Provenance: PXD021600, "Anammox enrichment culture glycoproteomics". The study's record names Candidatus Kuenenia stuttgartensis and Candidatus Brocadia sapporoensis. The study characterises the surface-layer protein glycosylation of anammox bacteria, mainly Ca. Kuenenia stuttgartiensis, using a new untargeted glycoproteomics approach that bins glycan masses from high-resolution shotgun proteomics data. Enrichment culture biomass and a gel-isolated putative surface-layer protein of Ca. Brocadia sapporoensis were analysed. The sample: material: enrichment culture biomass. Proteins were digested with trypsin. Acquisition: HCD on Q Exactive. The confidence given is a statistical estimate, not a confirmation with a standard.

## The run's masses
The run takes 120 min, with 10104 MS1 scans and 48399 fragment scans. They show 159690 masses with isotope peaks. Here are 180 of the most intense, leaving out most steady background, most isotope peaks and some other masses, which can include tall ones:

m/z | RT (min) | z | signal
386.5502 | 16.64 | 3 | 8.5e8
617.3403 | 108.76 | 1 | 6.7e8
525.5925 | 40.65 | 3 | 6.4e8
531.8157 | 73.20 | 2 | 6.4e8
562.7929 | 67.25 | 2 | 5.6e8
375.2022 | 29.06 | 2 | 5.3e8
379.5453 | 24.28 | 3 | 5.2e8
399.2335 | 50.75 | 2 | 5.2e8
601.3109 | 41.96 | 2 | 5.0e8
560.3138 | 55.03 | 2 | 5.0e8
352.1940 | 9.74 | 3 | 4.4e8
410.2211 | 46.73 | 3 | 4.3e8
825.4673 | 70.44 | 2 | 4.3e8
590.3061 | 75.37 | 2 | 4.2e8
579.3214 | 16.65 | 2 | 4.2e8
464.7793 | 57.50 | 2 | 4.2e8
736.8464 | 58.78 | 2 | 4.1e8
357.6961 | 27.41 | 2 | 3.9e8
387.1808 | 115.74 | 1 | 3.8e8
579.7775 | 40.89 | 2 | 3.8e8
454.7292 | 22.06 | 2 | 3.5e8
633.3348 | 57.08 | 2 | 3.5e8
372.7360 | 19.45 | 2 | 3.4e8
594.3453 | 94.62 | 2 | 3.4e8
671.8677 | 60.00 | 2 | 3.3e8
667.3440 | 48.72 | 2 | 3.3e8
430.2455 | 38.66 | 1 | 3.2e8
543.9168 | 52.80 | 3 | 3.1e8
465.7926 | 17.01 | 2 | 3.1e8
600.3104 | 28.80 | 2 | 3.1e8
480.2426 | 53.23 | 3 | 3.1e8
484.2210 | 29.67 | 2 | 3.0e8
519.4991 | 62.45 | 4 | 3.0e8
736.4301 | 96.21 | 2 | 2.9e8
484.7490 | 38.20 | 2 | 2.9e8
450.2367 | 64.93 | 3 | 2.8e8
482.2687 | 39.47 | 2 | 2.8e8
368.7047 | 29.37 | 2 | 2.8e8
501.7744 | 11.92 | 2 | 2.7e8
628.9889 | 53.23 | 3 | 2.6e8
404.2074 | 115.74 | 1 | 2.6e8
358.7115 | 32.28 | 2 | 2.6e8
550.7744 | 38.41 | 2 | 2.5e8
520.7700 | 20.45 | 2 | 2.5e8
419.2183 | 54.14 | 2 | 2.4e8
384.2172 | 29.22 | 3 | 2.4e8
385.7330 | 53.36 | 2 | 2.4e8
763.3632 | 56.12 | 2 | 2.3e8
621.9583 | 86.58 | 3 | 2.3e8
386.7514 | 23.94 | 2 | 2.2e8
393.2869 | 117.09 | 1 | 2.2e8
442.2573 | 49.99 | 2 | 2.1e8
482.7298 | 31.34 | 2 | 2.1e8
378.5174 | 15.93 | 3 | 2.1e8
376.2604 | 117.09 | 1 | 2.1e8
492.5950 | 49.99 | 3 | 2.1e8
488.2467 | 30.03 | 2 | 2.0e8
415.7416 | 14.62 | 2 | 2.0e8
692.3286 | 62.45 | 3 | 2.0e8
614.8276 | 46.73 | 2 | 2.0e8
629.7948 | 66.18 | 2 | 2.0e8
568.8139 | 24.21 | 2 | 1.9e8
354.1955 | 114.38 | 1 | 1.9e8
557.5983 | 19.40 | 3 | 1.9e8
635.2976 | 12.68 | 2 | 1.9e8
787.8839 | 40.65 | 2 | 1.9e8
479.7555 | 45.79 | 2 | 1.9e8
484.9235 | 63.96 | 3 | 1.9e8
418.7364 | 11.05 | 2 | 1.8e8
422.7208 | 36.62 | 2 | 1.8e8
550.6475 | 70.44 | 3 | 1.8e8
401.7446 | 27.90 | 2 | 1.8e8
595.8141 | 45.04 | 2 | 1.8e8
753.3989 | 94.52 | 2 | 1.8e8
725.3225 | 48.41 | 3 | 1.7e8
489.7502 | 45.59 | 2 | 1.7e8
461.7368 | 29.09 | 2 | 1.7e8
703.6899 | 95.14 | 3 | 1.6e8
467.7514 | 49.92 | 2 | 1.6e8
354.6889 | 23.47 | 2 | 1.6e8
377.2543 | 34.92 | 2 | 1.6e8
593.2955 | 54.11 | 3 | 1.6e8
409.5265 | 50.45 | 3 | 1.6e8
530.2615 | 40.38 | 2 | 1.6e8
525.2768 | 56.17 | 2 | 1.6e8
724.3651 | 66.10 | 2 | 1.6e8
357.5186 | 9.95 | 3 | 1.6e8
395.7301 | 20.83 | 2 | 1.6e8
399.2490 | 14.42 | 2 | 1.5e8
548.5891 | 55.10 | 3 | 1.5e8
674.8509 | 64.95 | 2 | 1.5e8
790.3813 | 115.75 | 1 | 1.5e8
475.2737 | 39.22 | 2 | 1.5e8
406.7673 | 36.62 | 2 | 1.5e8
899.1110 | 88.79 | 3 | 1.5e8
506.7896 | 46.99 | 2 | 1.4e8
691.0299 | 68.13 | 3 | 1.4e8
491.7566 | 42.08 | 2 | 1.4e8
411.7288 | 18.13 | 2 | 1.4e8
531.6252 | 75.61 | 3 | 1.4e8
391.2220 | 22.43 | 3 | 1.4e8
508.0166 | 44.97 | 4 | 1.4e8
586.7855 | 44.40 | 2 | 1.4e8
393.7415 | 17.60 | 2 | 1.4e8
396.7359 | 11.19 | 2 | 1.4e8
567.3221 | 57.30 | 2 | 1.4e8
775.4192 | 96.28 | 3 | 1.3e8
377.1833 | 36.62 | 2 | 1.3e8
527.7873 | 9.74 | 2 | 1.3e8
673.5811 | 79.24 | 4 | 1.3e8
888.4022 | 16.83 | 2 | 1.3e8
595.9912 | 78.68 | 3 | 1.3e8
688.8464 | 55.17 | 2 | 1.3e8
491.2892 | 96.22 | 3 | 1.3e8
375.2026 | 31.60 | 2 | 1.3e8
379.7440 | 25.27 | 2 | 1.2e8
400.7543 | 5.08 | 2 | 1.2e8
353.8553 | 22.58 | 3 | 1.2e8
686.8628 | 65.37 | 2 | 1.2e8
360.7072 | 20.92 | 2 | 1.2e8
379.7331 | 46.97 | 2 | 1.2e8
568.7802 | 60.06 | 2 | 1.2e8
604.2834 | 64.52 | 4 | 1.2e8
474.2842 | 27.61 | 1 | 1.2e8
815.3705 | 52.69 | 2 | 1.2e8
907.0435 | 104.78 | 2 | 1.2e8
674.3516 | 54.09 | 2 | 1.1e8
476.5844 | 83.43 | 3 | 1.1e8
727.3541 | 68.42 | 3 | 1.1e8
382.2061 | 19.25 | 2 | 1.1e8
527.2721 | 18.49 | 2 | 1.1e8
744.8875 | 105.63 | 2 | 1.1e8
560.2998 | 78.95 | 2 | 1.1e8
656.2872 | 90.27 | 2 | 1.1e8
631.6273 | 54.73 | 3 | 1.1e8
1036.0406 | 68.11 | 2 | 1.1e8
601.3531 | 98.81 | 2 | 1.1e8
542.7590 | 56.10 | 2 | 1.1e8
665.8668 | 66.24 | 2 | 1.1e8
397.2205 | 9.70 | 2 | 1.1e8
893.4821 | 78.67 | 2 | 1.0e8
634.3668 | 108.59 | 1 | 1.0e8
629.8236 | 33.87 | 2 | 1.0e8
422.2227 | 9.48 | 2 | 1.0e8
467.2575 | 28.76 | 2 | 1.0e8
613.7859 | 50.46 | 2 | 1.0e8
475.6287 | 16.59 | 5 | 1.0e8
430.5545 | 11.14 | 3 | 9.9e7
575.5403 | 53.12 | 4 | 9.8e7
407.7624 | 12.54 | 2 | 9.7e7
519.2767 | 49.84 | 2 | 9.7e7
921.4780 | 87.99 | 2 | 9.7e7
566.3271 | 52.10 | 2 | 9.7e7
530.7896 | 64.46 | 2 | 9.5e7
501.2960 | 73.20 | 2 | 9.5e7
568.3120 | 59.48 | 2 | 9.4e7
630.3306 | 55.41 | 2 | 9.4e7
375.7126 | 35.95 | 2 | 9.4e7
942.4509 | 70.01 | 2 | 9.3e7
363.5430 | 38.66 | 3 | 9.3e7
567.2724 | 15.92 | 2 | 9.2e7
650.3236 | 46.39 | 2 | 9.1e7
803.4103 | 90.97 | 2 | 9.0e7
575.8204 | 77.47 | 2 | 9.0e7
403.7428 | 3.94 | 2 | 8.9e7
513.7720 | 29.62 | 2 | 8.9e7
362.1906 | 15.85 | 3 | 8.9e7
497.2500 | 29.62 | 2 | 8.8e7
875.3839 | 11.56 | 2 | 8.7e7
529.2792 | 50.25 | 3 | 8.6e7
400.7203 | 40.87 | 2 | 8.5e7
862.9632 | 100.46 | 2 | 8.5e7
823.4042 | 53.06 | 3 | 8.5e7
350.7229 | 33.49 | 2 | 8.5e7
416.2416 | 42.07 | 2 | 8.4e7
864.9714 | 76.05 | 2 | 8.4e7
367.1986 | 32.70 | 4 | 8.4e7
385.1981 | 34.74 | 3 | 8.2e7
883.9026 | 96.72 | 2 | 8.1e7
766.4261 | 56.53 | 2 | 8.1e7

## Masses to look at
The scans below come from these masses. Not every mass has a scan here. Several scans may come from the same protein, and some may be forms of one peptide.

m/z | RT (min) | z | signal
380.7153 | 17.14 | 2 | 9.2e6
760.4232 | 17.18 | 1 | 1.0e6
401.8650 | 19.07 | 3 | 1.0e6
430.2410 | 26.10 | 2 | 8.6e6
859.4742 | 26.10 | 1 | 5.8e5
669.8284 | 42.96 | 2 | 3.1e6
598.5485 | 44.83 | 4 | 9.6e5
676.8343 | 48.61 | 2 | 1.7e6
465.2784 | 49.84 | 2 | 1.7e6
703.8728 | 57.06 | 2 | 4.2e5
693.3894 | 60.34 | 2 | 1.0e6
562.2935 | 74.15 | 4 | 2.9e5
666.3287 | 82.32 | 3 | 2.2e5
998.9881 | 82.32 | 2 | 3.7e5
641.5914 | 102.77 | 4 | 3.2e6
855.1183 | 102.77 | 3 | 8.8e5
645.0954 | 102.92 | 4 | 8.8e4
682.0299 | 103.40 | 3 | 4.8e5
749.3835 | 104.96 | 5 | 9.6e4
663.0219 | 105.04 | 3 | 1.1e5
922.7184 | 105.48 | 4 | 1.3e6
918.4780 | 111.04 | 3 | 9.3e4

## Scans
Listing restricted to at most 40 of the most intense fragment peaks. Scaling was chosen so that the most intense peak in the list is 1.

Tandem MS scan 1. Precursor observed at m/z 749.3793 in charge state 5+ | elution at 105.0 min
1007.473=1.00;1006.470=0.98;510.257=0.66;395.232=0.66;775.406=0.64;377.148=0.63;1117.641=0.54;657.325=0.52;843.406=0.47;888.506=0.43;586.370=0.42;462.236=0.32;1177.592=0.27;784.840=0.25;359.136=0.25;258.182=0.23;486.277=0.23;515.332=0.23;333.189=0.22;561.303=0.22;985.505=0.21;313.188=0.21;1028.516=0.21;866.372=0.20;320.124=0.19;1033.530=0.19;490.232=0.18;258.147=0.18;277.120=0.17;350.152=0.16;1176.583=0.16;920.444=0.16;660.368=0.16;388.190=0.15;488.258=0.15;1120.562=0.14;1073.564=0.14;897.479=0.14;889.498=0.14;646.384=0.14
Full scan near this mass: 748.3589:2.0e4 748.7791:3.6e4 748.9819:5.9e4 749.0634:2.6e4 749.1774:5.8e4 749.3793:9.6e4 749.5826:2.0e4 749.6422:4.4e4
Matches: unknown

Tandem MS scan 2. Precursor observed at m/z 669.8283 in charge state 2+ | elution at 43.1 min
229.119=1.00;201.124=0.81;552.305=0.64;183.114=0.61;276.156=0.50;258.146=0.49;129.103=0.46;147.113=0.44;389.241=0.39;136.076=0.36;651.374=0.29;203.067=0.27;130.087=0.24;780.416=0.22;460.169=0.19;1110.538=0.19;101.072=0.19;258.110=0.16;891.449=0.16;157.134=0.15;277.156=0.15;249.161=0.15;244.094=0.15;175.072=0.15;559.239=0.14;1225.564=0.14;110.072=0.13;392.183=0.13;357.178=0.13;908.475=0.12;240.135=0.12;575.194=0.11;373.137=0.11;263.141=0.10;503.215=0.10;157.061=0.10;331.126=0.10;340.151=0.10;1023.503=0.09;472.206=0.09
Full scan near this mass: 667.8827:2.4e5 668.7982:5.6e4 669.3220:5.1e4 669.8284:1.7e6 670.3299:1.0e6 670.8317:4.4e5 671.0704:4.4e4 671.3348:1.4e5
Matches:
* LDSDQEVYIEK	0.99
Identified fragments:
229.119=1.00 = b2;201.124=0.81 = a2;552.305=0.64 = y4;183.114=0.61 = unassigned;276.156=0.50 = y2;258.146=0.49 = y2-H2O;129.103=0.46 = y1-H2O;147.113=0.44 = y1;389.241=0.39 = y3;136.076=0.36 = immonium Y;651.374=0.29 = y5;203.067=0.27 = internal DS;130.087=0.24 = y1-NH3;780.416=0.22 = y6;460.169=0.19 = internal SDQE;1110.538=0.19 = y9;101.072=0.19 = immonium Q;258.110=0.16 = internal QE;891.449=0.16 = y7-NH3;157.134=0.15 = unassigned;277.156=0.15 = internal YI;249.161=0.15 = internal YI-CO;244.094=0.15 = internal DQ;175.072=0.15 = internal DS-CO;559.239=0.14 = b5;1225.564=0.14 = y10;110.072=0.13 = unassigned;392.183=0.13 = internal EVY;357.178=0.13 = internal QEV;908.475=0.12 = y7;240.135=0.12 = unassigned;575.194=0.11 = unassigned;373.137=0.11 = internal DQE;263.141=0.10 = internal VY;503.215=0.10 = unassigned;157.061=0.10 = unassigned;331.126=0.10 = internal SDQ;340.151=0.10 = unassigned;1023.503=0.09 = y8;472.206=0.09 = internal DQEV

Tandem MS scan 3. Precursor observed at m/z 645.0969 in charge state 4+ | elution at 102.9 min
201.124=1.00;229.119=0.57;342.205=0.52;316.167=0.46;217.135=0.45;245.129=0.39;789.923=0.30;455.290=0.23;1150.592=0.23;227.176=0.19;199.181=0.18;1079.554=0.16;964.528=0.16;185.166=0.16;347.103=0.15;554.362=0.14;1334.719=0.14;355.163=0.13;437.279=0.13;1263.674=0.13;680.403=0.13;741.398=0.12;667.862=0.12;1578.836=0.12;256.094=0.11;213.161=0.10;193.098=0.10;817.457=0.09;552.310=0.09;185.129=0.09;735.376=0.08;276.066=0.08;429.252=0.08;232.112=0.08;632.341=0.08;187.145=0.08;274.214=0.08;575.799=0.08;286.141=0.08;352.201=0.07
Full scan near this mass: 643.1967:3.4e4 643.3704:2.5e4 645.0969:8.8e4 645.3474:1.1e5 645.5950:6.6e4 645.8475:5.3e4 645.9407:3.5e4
Matches: unidentified

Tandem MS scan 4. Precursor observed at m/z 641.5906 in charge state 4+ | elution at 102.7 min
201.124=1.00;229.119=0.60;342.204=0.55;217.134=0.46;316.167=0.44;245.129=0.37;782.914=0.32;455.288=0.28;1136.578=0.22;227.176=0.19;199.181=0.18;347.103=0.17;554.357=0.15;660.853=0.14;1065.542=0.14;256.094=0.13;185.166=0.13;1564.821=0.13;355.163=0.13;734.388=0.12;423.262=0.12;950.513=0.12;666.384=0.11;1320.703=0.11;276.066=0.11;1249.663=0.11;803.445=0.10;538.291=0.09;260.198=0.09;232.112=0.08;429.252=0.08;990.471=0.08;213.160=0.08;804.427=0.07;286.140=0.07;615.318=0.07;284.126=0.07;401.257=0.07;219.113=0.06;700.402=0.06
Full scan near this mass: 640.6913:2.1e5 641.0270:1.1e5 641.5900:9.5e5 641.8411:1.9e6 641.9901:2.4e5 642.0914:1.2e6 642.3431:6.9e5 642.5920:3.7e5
Matches:
* DILLVADC[Carbamidomethyl]VPFALADFHKDYLK	0.99
Identified fragments:
201.124=1.00 = a2;229.119=0.60 = b2;342.204=0.55 = b3;217.134=0.46 = internal PF-CO;316.167=0.44 = internal PFA;245.129=0.37 = internal PF;782.914=0.32 = y13²⁺;455.288=0.28 = b4;1136.578=0.22 = y9;227.176=0.19 = internal IL;199.181=0.18 = internal IL-CO;347.103=0.17 = internal ADC[Carbamidomethyl];554.357=0.15 = b5;660.853=0.14 = y11²⁺;1065.542=0.14 = y8;256.094=0.13 = unassigned;185.166=0.13 = internal LV-CO;1564.821=0.13 = y13;355.163=0.13 = unassigned;734.388=0.12 = y12²⁺;423.262=0.12 = y3;950.513=0.12 = y7;666.384=0.11 = y5;1320.703=0.11 = y11;276.066=0.11 = internal DC[Carbamidomethyl];1249.663=0.11 = y10;803.445=0.10 = y6;538.291=0.09 = y4;260.198=0.09 = y2;232.112=0.08 = unassigned;429.252=0.08 = internal PFAL;990.471=0.08 = unassigned;213.160=0.08 = internal LV;804.427=0.07 = unassigned;286.140=0.07 = internal VAD;615.318=0.07 = internal PFALAD;284.126=0.07 = unassigned;401.257=0.07 = unassigned;219.113=0.06 = internal FA;700.402=0.06 = unassigned

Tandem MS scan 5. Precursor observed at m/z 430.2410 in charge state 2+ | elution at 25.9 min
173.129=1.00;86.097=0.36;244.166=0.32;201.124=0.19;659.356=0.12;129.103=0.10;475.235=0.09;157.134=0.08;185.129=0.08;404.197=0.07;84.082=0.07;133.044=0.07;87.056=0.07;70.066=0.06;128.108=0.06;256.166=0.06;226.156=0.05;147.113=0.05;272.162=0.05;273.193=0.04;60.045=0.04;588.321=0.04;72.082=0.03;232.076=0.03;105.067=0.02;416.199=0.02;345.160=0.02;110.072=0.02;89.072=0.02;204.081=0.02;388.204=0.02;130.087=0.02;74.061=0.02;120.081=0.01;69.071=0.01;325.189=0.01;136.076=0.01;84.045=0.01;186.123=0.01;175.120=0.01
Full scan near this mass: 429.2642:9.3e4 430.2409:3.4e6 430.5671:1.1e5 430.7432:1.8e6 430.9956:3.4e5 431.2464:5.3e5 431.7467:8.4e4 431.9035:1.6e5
Matches:
* SIAIAC[Carbamidomethyl]PK	0.99
Identified fragments:
173.129=1.00 = a2;86.097=0.36 = immonium L/I;244.166=0.32 = y2;201.124=0.19 = b2;659.356=0.12 = y6;129.103=0.10 = y1-H2O;475.235=0.09 = y4;157.134=0.08 = internal IA-CO;185.129=0.08 = internal IA;404.197=0.07 = y3;84.082=0.07 = immonium K-NH3;133.044=0.07 = immonium C(cam);87.056=0.07 = unassigned;70.066=0.06 = immonium P;128.108=0.06 = unassigned;256.166=0.06 = internal AIA;226.156=0.05 = y2-H2O;147.113=0.05 = y1;272.162=0.05 = b3;273.193=0.04 = unassigned;60.045=0.04 = a1;588.321=0.04 = y5;72.082=0.03 = unassigned;232.076=0.03 = internal AC[Carbamidomethyl];105.067=0.02 = unassigned;416.199=0.02 = internal AIAC[Carbamidomethyl];345.160=0.02 = internal IAC[Carbamidomethyl];110.072=0.02 = unassigned;89.072=0.02 = unassigned;204.081=0.02 = internal AC[Carbamidomethyl]-CO;388.204=0.02 = unassigned;130.087=0.02 = y1-NH3;74.061=0.02 = unassigned;120.081=0.01 = unassigned;69.071=0.01 = unassigned;325.189=0.01 = unassigned;136.076=0.01 = unassigned;84.045=0.01 = unassigned;186.123=0.01 = unassigned;175.120=0.01 = unassigned

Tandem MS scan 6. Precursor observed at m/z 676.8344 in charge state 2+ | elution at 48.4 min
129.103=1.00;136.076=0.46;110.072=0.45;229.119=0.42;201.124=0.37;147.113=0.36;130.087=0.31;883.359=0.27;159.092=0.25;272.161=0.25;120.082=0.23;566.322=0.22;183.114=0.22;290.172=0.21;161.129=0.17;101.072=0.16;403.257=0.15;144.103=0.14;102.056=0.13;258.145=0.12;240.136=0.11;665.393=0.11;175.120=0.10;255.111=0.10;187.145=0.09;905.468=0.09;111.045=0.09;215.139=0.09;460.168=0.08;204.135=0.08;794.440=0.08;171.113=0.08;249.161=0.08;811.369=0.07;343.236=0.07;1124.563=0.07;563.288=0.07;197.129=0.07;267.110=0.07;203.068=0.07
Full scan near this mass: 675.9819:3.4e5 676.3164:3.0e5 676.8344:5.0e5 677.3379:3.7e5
Relative to scan 2, this peptide measures about 14.01 Da heavier. Shared peaks include scan 2's b2 and y1. Moved by the same mass: scan 2's y2 to 290.172, y3 to 403.257, y4 to 566.322, y5 to 665.393, y6 to 794.440.
Matches:
* LDSDQEVYIE[Methyl]K	0.90
Identified fragments:
129.103=1.00 = y1-H2O;136.076=0.46 = immonium Y;110.072=0.45 = unassigned;229.119=0.42 = b2;201.124=0.37 = a2;147.113=0.36 = y1;130.087=0.31 = y1-NH3;883.359=0.27 = unassigned;159.092=0.25 = unassigned;272.161=0.25 = y2-H2O;120.082=0.23 = unassigned;566.322=0.22 = y4;183.114=0.22 = unassigned;290.172=0.21 = y2;161.129=0.17 = unassigned;101.072=0.16 = immonium Q;403.257=0.15 = y3;144.103=0.14 = unassigned;102.056=0.13 = immonium E;258.145=0.12 = unassigned;240.136=0.11 = unassigned;665.393=0.11 = y5;175.120=0.10 = unassigned;255.111=0.10 = unassigned;187.145=0.09 = unassigned;905.468=0.09 = y7-NH3;111.045=0.09 = unassigned;215.139=0.09 = unassigned;460.168=0.08 = internal SDQE;204.135=0.08 = unassigned;794.440=0.08 = y6;171.113=0.08 = unassigned;249.161=0.08 = unassigned;811.369=0.07 = unassigned;343.236=0.07 = unassigned;1124.563=0.07 = y9;563.288=0.07 = unassigned;197.129=0.07 = unassigned;267.110=0.07 = unassigned;203.068=0.07 = internal DS

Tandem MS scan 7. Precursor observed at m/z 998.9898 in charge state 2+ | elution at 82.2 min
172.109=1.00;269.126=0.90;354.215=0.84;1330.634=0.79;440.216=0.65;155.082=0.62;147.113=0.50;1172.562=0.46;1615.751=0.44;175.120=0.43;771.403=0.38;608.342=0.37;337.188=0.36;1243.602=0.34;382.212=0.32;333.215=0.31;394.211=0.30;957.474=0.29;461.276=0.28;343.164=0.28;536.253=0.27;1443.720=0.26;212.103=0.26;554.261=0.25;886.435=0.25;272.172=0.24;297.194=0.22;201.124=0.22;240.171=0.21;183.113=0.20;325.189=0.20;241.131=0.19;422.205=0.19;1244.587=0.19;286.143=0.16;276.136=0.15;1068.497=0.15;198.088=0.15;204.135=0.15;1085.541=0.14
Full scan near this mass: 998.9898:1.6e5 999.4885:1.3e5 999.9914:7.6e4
Matches:
* GGPGLGDISASQADYFQSVK	0.99
Identified fragments:
172.109=1.00 = unassigned;269.126=0.90 = b4;354.215=0.84 = a5;1330.634=0.79 = y12;440.216=0.65 = internal PGLGD;155.082=0.62 = internal GP;147.113=0.50 = y1;1172.562=0.46 = y10;1615.751=0.44 = y15;175.120=0.43 = unassigned;771.403=0.38 = y6;608.342=0.37 = y5;337.188=0.36 = unassigned;1243.602=0.34 = y11;382.212=0.32 = b5;333.215=0.31 = y3;394.211=0.30 = unassigned;957.474=0.29 = y8;461.276=0.28 = y4;343.164=0.28 = internal GLGD;536.253=0.27 = b7-H2O;1443.720=0.26 = y13;212.103=0.26 = b3;554.261=0.25 = b7;886.435=0.25 = y7;272.172=0.24 = unassigned;297.194=0.22 = unassigned;201.124=0.22 = internal IS;240.171=0.21 = unassigned;183.113=0.20 = internal IS-H2O;325.189=0.20 = internal GPGL;241.131=0.19 = a4;422.205=0.19 = unassigned;1244.587=0.19 = unassigned;286.143=0.16 = internal LGD;276.136=0.15 = internal FQ;1068.497=0.15 = y9-NH3;198.088=0.15 = unassigned;204.135=0.15 = unassigned;1085.541=0.14 = y9

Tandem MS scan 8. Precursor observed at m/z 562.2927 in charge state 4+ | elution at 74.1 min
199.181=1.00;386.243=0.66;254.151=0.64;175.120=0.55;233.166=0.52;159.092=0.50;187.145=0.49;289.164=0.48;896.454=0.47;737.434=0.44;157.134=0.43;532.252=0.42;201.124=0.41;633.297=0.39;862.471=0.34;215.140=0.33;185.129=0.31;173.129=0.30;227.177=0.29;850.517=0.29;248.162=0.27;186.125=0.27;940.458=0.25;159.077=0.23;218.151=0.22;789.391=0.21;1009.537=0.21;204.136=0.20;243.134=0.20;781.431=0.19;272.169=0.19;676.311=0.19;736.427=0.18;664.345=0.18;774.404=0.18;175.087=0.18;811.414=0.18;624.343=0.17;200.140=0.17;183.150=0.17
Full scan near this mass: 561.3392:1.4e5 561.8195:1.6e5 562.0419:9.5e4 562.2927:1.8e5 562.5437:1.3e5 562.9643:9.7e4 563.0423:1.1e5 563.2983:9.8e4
Matches:
* EFRENLPLKDWALTGADNR via the M+1 peak	0.90
Identified fragments:
199.181=1.00 = unassigned;386.243=0.66 = unassigned;254.151=0.64 = unassigned;175.120=0.55 = y1;233.166=0.52 = unassigned;159.092=0.50 = immonium W;187.145=0.49 = unassigned;289.164=0.48 = y2;896.454=0.47 = unassigned;737.434=0.44 = unassigned;157.134=0.43 = unassigned;532.252=0.42 = y5;201.124=0.41 = unassigned;633.297=0.39 = y6;862.471=0.34 = unassigned;215.140=0.33 = unassigned;185.129=0.31 = unassigned;173.129=0.30 = unassigned;227.177=0.29 = unassigned;850.517=0.29 = unassigned;248.162=0.27 = unassigned;186.125=0.27 = unassigned;940.458=0.25 = unassigned;159.077=0.23 = unassigned;218.151=0.22 = unassigned;789.391=0.21 = b6;1009.537=0.21 = unassigned;204.136=0.20 = unassigned;243.134=0.20 = unassigned;781.431=0.19 = unassigned;272.169=0.19 = unassigned;676.311=0.19 = b5;736.427=0.18 = unassigned;664.345=0.18 = unassigned;774.404=0.18 = unassigned;175.087=0.18 = unassigned;811.414=0.18 = unassigned;624.343=0.17 = unassigned;200.140=0.17 = unassigned;183.150=0.17 = unassigned

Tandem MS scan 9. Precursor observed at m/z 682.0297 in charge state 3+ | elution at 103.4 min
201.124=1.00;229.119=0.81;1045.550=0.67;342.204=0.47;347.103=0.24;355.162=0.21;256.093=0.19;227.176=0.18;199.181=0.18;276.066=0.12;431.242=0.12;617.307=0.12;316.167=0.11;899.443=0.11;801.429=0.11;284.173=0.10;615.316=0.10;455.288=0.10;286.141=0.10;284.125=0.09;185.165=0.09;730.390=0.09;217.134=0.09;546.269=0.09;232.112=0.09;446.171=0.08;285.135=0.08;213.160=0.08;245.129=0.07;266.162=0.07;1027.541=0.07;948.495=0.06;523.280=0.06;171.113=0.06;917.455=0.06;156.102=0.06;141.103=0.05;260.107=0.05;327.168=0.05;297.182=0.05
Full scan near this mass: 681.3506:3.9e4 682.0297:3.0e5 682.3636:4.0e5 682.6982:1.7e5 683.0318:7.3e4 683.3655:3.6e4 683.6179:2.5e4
Relative to scan 4, this peptide measures about 519.27 Da lighter. Shared peaks include that scan's b2, b3 and b4. Shifted by that mass: scan 4's y6 to 284.173 (y2 here), y7 to 431.242 (y3 here), y8 to 546.269 (y4 here), y9 to 617.307 (y5 here), y10 to 730.390 (y6 here).
Matches:
* DILLVADC[Carbamidomethyl]VPFALADFHK	0.99
Identified fragments:
201.124=1.00 = a2;229.119=0.81 = b2;1045.550=0.67 = y9;342.204=0.47 = b3;347.103=0.24 = internal ADC[Carbamidomethyl];355.162=0.21 = unassigned;256.093=0.19 = unassigned;227.176=0.18 = internal IL;199.181=0.18 = internal IL-CO;276.066=0.12 = internal DC[Carbamidomethyl];431.242=0.12 = y3;617.307=0.12 = y5;316.167=0.11 = internal PFA;899.443=0.11 = unassigned;801.429=0.11 = y7;284.173=0.10 = y2;615.316=0.10 = internal PFALAD;455.288=0.10 = b4;286.141=0.10 = internal VAD;284.125=0.09 = unassigned;185.165=0.09 = internal LV-CO;730.390=0.09 = y6;217.134=0.09 = internal PF-CO;546.269=0.09 = y4;232.112=0.09 = internal C[Carbamidomethyl]V-CO;446.171=0.08 = internal VADC[Carbamidomethyl];285.135=0.08 = internal FH;213.160=0.08 = internal LV;245.129=0.07 = internal PF;266.162=0.07 = y2-H2O;1027.541=0.07 = y9-H2O;948.495=0.06 = y8;523.280=0.06 = y9²⁺;171.113=0.06 = internal VA;917.455=0.06 = unassigned;156.102=0.06 = unassigned;141.103=0.05 = unassigned;260.107=0.05 = internal C[Carbamidomethyl]V;327.168=0.05 = unassigned;297.182=0.05 = unassigned

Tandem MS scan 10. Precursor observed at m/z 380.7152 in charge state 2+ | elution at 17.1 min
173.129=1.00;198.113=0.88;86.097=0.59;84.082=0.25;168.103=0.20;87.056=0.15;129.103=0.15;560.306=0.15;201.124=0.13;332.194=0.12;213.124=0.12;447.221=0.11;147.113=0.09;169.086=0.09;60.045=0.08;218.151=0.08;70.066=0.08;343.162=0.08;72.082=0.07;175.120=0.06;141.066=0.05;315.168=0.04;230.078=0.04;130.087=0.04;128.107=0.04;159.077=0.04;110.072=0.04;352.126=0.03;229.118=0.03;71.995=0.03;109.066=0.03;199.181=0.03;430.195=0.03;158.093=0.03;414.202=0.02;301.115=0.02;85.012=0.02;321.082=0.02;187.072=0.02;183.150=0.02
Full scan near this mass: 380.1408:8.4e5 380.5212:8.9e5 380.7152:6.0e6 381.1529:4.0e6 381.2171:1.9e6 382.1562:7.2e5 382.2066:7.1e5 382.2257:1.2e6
Matches:
* SLIDNAK	0.99
Identified fragments:
173.129=1.00 = a2;198.113=0.88 = unassigned;86.097=0.59 = immonium L/I;84.082=0.25 = immonium K-NH3;168.103=0.20 = unassigned;87.056=0.15 = immonium N;129.103=0.15 = y1-H2O;560.306=0.15 = y5;201.124=0.13 = b2;332.194=0.12 = y3;213.124=0.12 = unassigned;447.221=0.11 = y4;147.113=0.09 = y1;169.086=0.09 = unassigned;60.045=0.08 = a1;218.151=0.08 = y2;70.066=0.08 = unassigned;343.162=0.08 = internal IDN;72.082=0.07 = unassigned;175.120=0.06 = unassigned;141.066=0.05 = unassigned;315.168=0.04 = y3-NH3;230.078=0.04 = internal DN;130.087=0.04 = y1-NH3;128.107=0.04 = unassigned;159.077=0.04 = unassigned;110.072=0.04 = unassigned;352.126=0.03 = unassigned;229.118=0.03 = internal ID;71.995=0.03 = unassigned;109.066=0.03 = unassigned;199.181=0.03 = unassigned;430.195=0.03 = y4-NH3;158.093=0.03 = unassigned;414.202=0.02 = internal IDNA;301.115=0.02 = internal DNA;85.012=0.02 = unassigned;321.082=0.02 = unassigned;187.072=0.02 = unassigned;183.150=0.02 = unassigned

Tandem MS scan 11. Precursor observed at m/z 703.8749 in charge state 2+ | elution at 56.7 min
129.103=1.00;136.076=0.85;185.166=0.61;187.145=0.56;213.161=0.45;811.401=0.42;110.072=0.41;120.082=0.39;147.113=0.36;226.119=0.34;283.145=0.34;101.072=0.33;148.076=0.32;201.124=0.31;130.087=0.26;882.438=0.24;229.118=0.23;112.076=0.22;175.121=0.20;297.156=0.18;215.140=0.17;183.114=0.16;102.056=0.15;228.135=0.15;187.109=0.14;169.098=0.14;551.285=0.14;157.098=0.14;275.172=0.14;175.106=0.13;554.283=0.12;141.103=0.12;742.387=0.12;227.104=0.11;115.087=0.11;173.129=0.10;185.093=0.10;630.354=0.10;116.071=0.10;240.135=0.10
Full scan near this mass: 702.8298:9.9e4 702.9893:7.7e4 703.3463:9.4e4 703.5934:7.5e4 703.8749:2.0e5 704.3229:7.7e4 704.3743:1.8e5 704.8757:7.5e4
Matches:
* LVSPQAPYFQEK	0.99
Identified fragments:
129.103=1.00 = y1-H2O;136.076=0.85 = immonium Y;185.166=0.61 = a2;187.145=0.56 = unassigned;213.161=0.45 = b2;811.401=0.42 = y6;110.072=0.41 = unassigned;120.082=0.39 = immonium F;147.113=0.36 = y1;226.119=0.34 = unassigned;283.145=0.34 = unassigned;101.072=0.33 = immonium Q;148.076=0.32 = unassigned;201.124=0.31 = unassigned;130.087=0.26 = y1-NH3;882.438=0.24 = y7;229.118=0.23 = unassigned;112.076=0.22 = unassigned;175.121=0.20 = unassigned;297.156=0.18 = internal PQA;215.140=0.17 = unassigned;183.114=0.16 = unassigned;102.056=0.15 = immonium E;228.135=0.15 = unassigned;187.109=0.14 = unassigned;169.098=0.14 = unassigned;551.285=0.14 = y4;157.098=0.14 = unassigned;275.172=0.14 = unassigned;175.106=0.13 = unassigned;554.283=0.12 = y9²⁺;141.103=0.12 = unassigned;742.387=0.12 = unassigned;227.104=0.11 = unassigned;115.087=0.11 = unassigned;173.129=0.10 = unassigned;185.093=0.10 = unassigned;630.354=0.10 = unassigned;116.071=0.10 = unassigned;240.135=0.10 = unassigned

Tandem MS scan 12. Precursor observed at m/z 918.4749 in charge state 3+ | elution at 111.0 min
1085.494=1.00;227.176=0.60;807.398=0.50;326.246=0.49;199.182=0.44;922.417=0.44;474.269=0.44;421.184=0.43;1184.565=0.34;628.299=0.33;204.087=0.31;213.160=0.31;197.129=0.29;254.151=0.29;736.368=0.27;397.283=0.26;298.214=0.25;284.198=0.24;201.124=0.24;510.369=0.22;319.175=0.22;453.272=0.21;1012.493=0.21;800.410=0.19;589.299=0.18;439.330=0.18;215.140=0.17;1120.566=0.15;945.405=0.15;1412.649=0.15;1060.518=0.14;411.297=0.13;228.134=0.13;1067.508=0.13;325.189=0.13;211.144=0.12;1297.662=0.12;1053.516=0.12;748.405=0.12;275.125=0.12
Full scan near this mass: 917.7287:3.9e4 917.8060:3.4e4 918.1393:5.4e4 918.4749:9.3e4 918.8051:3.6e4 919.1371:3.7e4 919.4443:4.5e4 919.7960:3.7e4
Matches:
* LIVLAPSSVQEMADLVYDAFDLADR via the M+2 peak	0.98
Identified fragments:
1085.494=1.00 = y9;227.176=0.60 = b2;807.398=0.50 = y7;326.246=0.49 = b3;199.182=0.44 = a2;922.417=0.44 = y8;474.269=0.44 = y4;421.184=0.43 = unassigned;1184.565=0.34 = y10;628.299=0.33 = internal PSSVQE;204.087=0.31 = unassigned;213.160=0.31 = internal IV;197.129=0.29 = unassigned;254.151=0.29 = unassigned;736.368=0.27 = y6;397.283=0.26 = internal IVLA;298.214=0.25 = unassigned;284.198=0.24 = internal VLA;201.124=0.24 = unassigned;510.369=0.22 = b5;319.175=0.22 = unassigned;453.272=0.21 = unassigned;1012.493=0.21 = unassigned;800.410=0.19 = unassigned;589.299=0.18 = y5;439.330=0.18 = b4;215.140=0.17 = unassigned;1120.566=0.15 = unassigned;945.405=0.15 = unassigned;1412.649=0.15 = unassigned;1060.518=0.14 = unassigned;411.297=0.13 = unassigned;228.134=0.13 = internal VQ;1067.508=0.13 = unassigned;325.189=0.13 = unassigned;211.144=0.12 = unassigned;1297.662=0.12 = y11;1053.516=0.12 = unassigned;748.405=0.12 = unassigned;275.125=0.12 = unassigned

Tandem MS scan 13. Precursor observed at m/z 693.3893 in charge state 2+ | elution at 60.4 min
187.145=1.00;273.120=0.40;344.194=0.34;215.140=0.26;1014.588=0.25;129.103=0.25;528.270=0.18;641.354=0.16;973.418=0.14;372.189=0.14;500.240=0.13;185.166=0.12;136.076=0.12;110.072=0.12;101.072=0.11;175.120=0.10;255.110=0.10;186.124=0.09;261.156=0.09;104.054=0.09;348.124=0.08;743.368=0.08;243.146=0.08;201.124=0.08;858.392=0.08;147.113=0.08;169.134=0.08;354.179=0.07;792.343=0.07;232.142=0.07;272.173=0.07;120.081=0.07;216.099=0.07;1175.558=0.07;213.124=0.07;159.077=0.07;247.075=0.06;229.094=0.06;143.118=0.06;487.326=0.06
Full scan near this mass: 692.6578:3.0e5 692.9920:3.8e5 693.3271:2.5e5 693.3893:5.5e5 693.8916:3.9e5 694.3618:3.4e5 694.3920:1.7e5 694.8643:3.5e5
Matches:
* TGGGVPTSLEIINK	0.99
Identified fragments:
187.145=1.00 = unassigned;273.120=0.40 = b4;344.194=0.34 = a5;215.140=0.26 = unassigned;1014.588=0.25 = y9;129.103=0.25 = y1-H2O;528.270=0.18 = internal PTSLE;641.354=0.16 = internal PTSLEI;973.418=0.14 = unassigned;372.189=0.14 = b5;500.240=0.13 = unassigned;185.166=0.12 = unassigned;136.076=0.12 = unassigned;110.072=0.12 = unassigned;101.072=0.11 = unassigned;175.120=0.10 = unassigned;255.110=0.10 = b4-H2O;186.124=0.09 = unassigned;261.156=0.09 = y2;104.054=0.09 = unassigned;348.124=0.08 = unassigned;743.368=0.08 = unassigned;243.146=0.08 = y2-H2O;201.124=0.08 = unassigned;858.392=0.08 = unassigned;147.113=0.08 = y1;169.134=0.08 = unassigned;354.179=0.07 = b5-H2O;792.343=0.07 = unassigned;232.142=0.07 = unassigned;272.173=0.07 = unassigned;120.081=0.07 = unassigned;216.099=0.07 = b3;1175.558=0.07 = unassigned;213.124=0.07 = unassigned;159.077=0.07 = b2;247.075=0.06 = unassigned;229.094=0.06 = unassigned;143.118=0.06 = unassigned;487.326=0.06 = y4

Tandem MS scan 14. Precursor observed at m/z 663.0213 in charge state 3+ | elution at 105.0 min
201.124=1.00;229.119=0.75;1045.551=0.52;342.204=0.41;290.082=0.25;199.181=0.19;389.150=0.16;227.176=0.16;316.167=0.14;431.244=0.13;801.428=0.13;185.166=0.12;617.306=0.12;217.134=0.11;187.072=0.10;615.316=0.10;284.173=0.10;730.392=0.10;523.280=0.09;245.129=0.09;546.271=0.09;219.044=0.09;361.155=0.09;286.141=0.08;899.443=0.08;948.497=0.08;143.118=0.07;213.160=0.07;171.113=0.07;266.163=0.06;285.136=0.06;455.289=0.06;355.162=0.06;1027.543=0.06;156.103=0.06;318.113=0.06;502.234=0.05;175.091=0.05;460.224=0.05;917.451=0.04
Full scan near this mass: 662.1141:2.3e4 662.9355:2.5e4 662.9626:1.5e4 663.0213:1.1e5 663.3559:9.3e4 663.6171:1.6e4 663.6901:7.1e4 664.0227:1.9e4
Against scan 9, the neutral mass is about 57.03 Da lighter. Shared peaks include that scan's y3, y4, y5, y6, y7, y8, y9 and y9²⁺.
Matches:
* DILLVADCVPFALADFHK	0.99
Identified fragments:
201.124=1.00 = a2;229.119=0.75 = b2;1045.551=0.52 = y9;342.204=0.41 = b3;290.082=0.25 = internal ADC;199.181=0.19 = internal IL-CO;389.150=0.16 = internal VADC;227.176=0.16 = internal IL;316.167=0.14 = internal PFA;431.244=0.13 = y3;801.428=0.13 = y7;185.166=0.12 = internal LV-CO;617.306=0.12 = y5;217.134=0.11 = internal PF-CO;187.072=0.10 = internal AD;615.316=0.10 = y11-H2O²⁺;284.173=0.10 = y2;730.392=0.10 = y6;523.280=0.09 = y9²⁺;245.129=0.09 = internal PF;546.271=0.09 = y4;219.044=0.09 = internal DC;361.155=0.09 = unassigned;286.141=0.08 = internal VAD;899.443=0.08 = unassigned;948.497=0.08 = y8;143.118=0.07 = internal VA-CO;213.160=0.07 = internal LV;171.113=0.07 = internal VA;266.163=0.06 = y2-H2O;285.136=0.06 = internal FH;455.289=0.06 = b4;355.162=0.06 = unassigned;1027.543=0.06 = y9-H2O;156.103=0.06 = unassigned;318.113=0.06 = internal DCV;502.234=0.05 = unassigned;175.091=0.05 = unassigned;460.224=0.05 = unassigned;917.451=0.04 = unassigned

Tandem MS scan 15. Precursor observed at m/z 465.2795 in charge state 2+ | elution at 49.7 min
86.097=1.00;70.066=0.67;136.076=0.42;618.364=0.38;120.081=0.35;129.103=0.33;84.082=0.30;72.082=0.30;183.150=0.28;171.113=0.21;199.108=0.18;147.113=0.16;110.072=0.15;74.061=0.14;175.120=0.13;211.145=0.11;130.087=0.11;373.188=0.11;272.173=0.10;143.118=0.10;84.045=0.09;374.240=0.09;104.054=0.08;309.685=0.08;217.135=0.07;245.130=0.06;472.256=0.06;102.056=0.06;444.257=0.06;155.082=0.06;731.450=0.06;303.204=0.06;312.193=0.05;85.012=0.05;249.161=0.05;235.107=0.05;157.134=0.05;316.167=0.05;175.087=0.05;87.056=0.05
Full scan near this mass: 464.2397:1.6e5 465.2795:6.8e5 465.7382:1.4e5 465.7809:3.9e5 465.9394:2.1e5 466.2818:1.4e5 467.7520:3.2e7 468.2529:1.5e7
Matches:
* TPLPFAGVK	0.99
Identified fragments:
86.097=1.00 = immonium L/I;70.066=0.67 = immonium P;136.076=0.42 = unassigned;618.364=0.38 = y6;120.081=0.35 = immonium F;129.103=0.33 = y1-H2O;84.082=0.30 = immonium K-NH3;72.082=0.30 = immonium V;183.150=0.28 = internal PL-CO;171.113=0.21 = a2;199.108=0.18 = b2;147.113=0.16 = y1;110.072=0.15 = unassigned;74.061=0.14 = a1;175.120=0.13 = unassigned;211.145=0.11 = internal PL;130.087=0.11 = y1-NH3;373.188=0.11 = internal PFAG;272.173=0.10 = unassigned;143.118=0.10 = unassigned;84.045=0.09 = unassigned;374.240=0.09 = y4;104.054=0.08 = unassigned;309.685=0.08 = y6²⁺;217.135=0.07 = internal PF-CO;245.130=0.06 = internal PF;472.256=0.06 = internal PFAGV;102.056=0.06 = unassigned;444.257=0.06 = unassigned;155.082=0.06 = unassigned;731.450=0.06 = y7;303.204=0.06 = y3;312.193=0.05 = b3;85.012=0.05 = unassigned;249.161=0.05 = unassigned;235.107=0.05 = unassigned;157.134=0.05 = unassigned;316.167=0.05 = internal PFA;175.087=0.05 = unassigned;87.056=0.05 = unassigned

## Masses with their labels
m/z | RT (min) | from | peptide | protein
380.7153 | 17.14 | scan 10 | SLIDNAK | 4Fe-4S ferredoxin (Q1Q7P0)
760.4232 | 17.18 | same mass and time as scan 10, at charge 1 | SLIDNAK | 4Fe-4S ferredoxin (Q1Q7P0)
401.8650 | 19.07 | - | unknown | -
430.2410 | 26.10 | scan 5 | SIAIAC[Carbamidomethyl]PK | 4Fe-4S ferredoxin (Q1Q7P0)
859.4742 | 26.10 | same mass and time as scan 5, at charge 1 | SIAIAC[Carbamidomethyl]PK | 4Fe-4S ferredoxin (Q1Q7P0)
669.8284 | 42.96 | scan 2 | LDSDQEVYIEK | 4Fe-4S ferredoxin (Q1Q7P0)
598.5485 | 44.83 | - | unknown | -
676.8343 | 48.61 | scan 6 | LDSDQEVYIE[Methyl]K | 4Fe-4S ferredoxin (Q1Q7P0)
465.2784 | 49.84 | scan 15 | TPLPFAGVK | Strongly similar to pyruvate:ferredoxin and related 2-oxoacid:ferredoxin oxidoreductases, alpha subunit (Q1PV51)
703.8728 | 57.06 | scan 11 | LVSPQAPYFQEK | 4Fe-4S ferredoxin (Q1Q7P0)
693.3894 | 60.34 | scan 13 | TGGGVPTSLEIINK | Strongly similar to pyruvate:ferredoxin and related 2-oxoacid:ferredoxin oxidoreductases, alpha subunit (Q1PV51)
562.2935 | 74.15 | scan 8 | EFRENLPLKDWALTGADNR via the M+1 peak | Strongly similar to pyruvate:ferredoxin and related 2-oxoacid:ferredoxin oxidoreductases, alpha subunit (Q1PV51)
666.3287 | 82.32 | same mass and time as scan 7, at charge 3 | GGPGLGDISASQADYFQSVK | Strongly similar to pyruvate:ferredoxin and related 2-oxoacid:ferredoxin oxidoreductases, alpha subunit (Q1PV51)
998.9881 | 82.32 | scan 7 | GGPGLGDISASQADYFQSVK | Strongly similar to pyruvate:ferredoxin and related 2-oxoacid:ferredoxin oxidoreductases, alpha subunit (Q1PV51)
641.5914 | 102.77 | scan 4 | DILLVADC[Carbamidomethyl]VPFALADFHKDYLK | 4Fe-4S ferredoxin (Q1Q7P0)
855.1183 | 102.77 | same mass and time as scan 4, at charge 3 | DILLVADC[Carbamidomethyl]VPFALADFHKDYLK | 4Fe-4S ferredoxin (Q1Q7P0)
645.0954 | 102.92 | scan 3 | unknown | -
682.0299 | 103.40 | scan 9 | DILLVADC[Carbamidomethyl]VPFALADFHK | 4Fe-4S ferredoxin (Q1Q7P0)
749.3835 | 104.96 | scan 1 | unknown | -
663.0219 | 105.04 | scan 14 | DILLVADCVPFALADFHK | 4Fe-4S ferredoxin (Q1Q7P0)
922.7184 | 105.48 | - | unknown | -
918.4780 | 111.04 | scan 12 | LIVLAPSSVQEMADLVYDAFDLADR via the M+2 peak | Strongly similar to pyruvate:ferredoxin and related 2-oxoacid:ferredoxin oxidoreductases, alpha subunit (Q1PV51)

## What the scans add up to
- Scans 2, 4, 5, 6, 9, 10, 11 and 14: 6 peptides of 4Fe-4S ferredoxin (KsCSTR_40350, Q1Q7P0, Kuenenia stuttgartiensis). These scans cover residues 39-72, 75-93 and 96-102 of its 153 residues.
- Scans 7, 8, 12, 13 and 15: 5 peptides of Strongly similar to pyruvate:ferredoxin and related 2-oxoacid:ferredoxin oxidoreductases, alpha subunit (KSMBR1_2067, Q1PV51, Kuenenia stuttgartiensis). These scans cover residues 106-125, 134-158, 183-201, 329-342 and 355-363 of its 363 residues.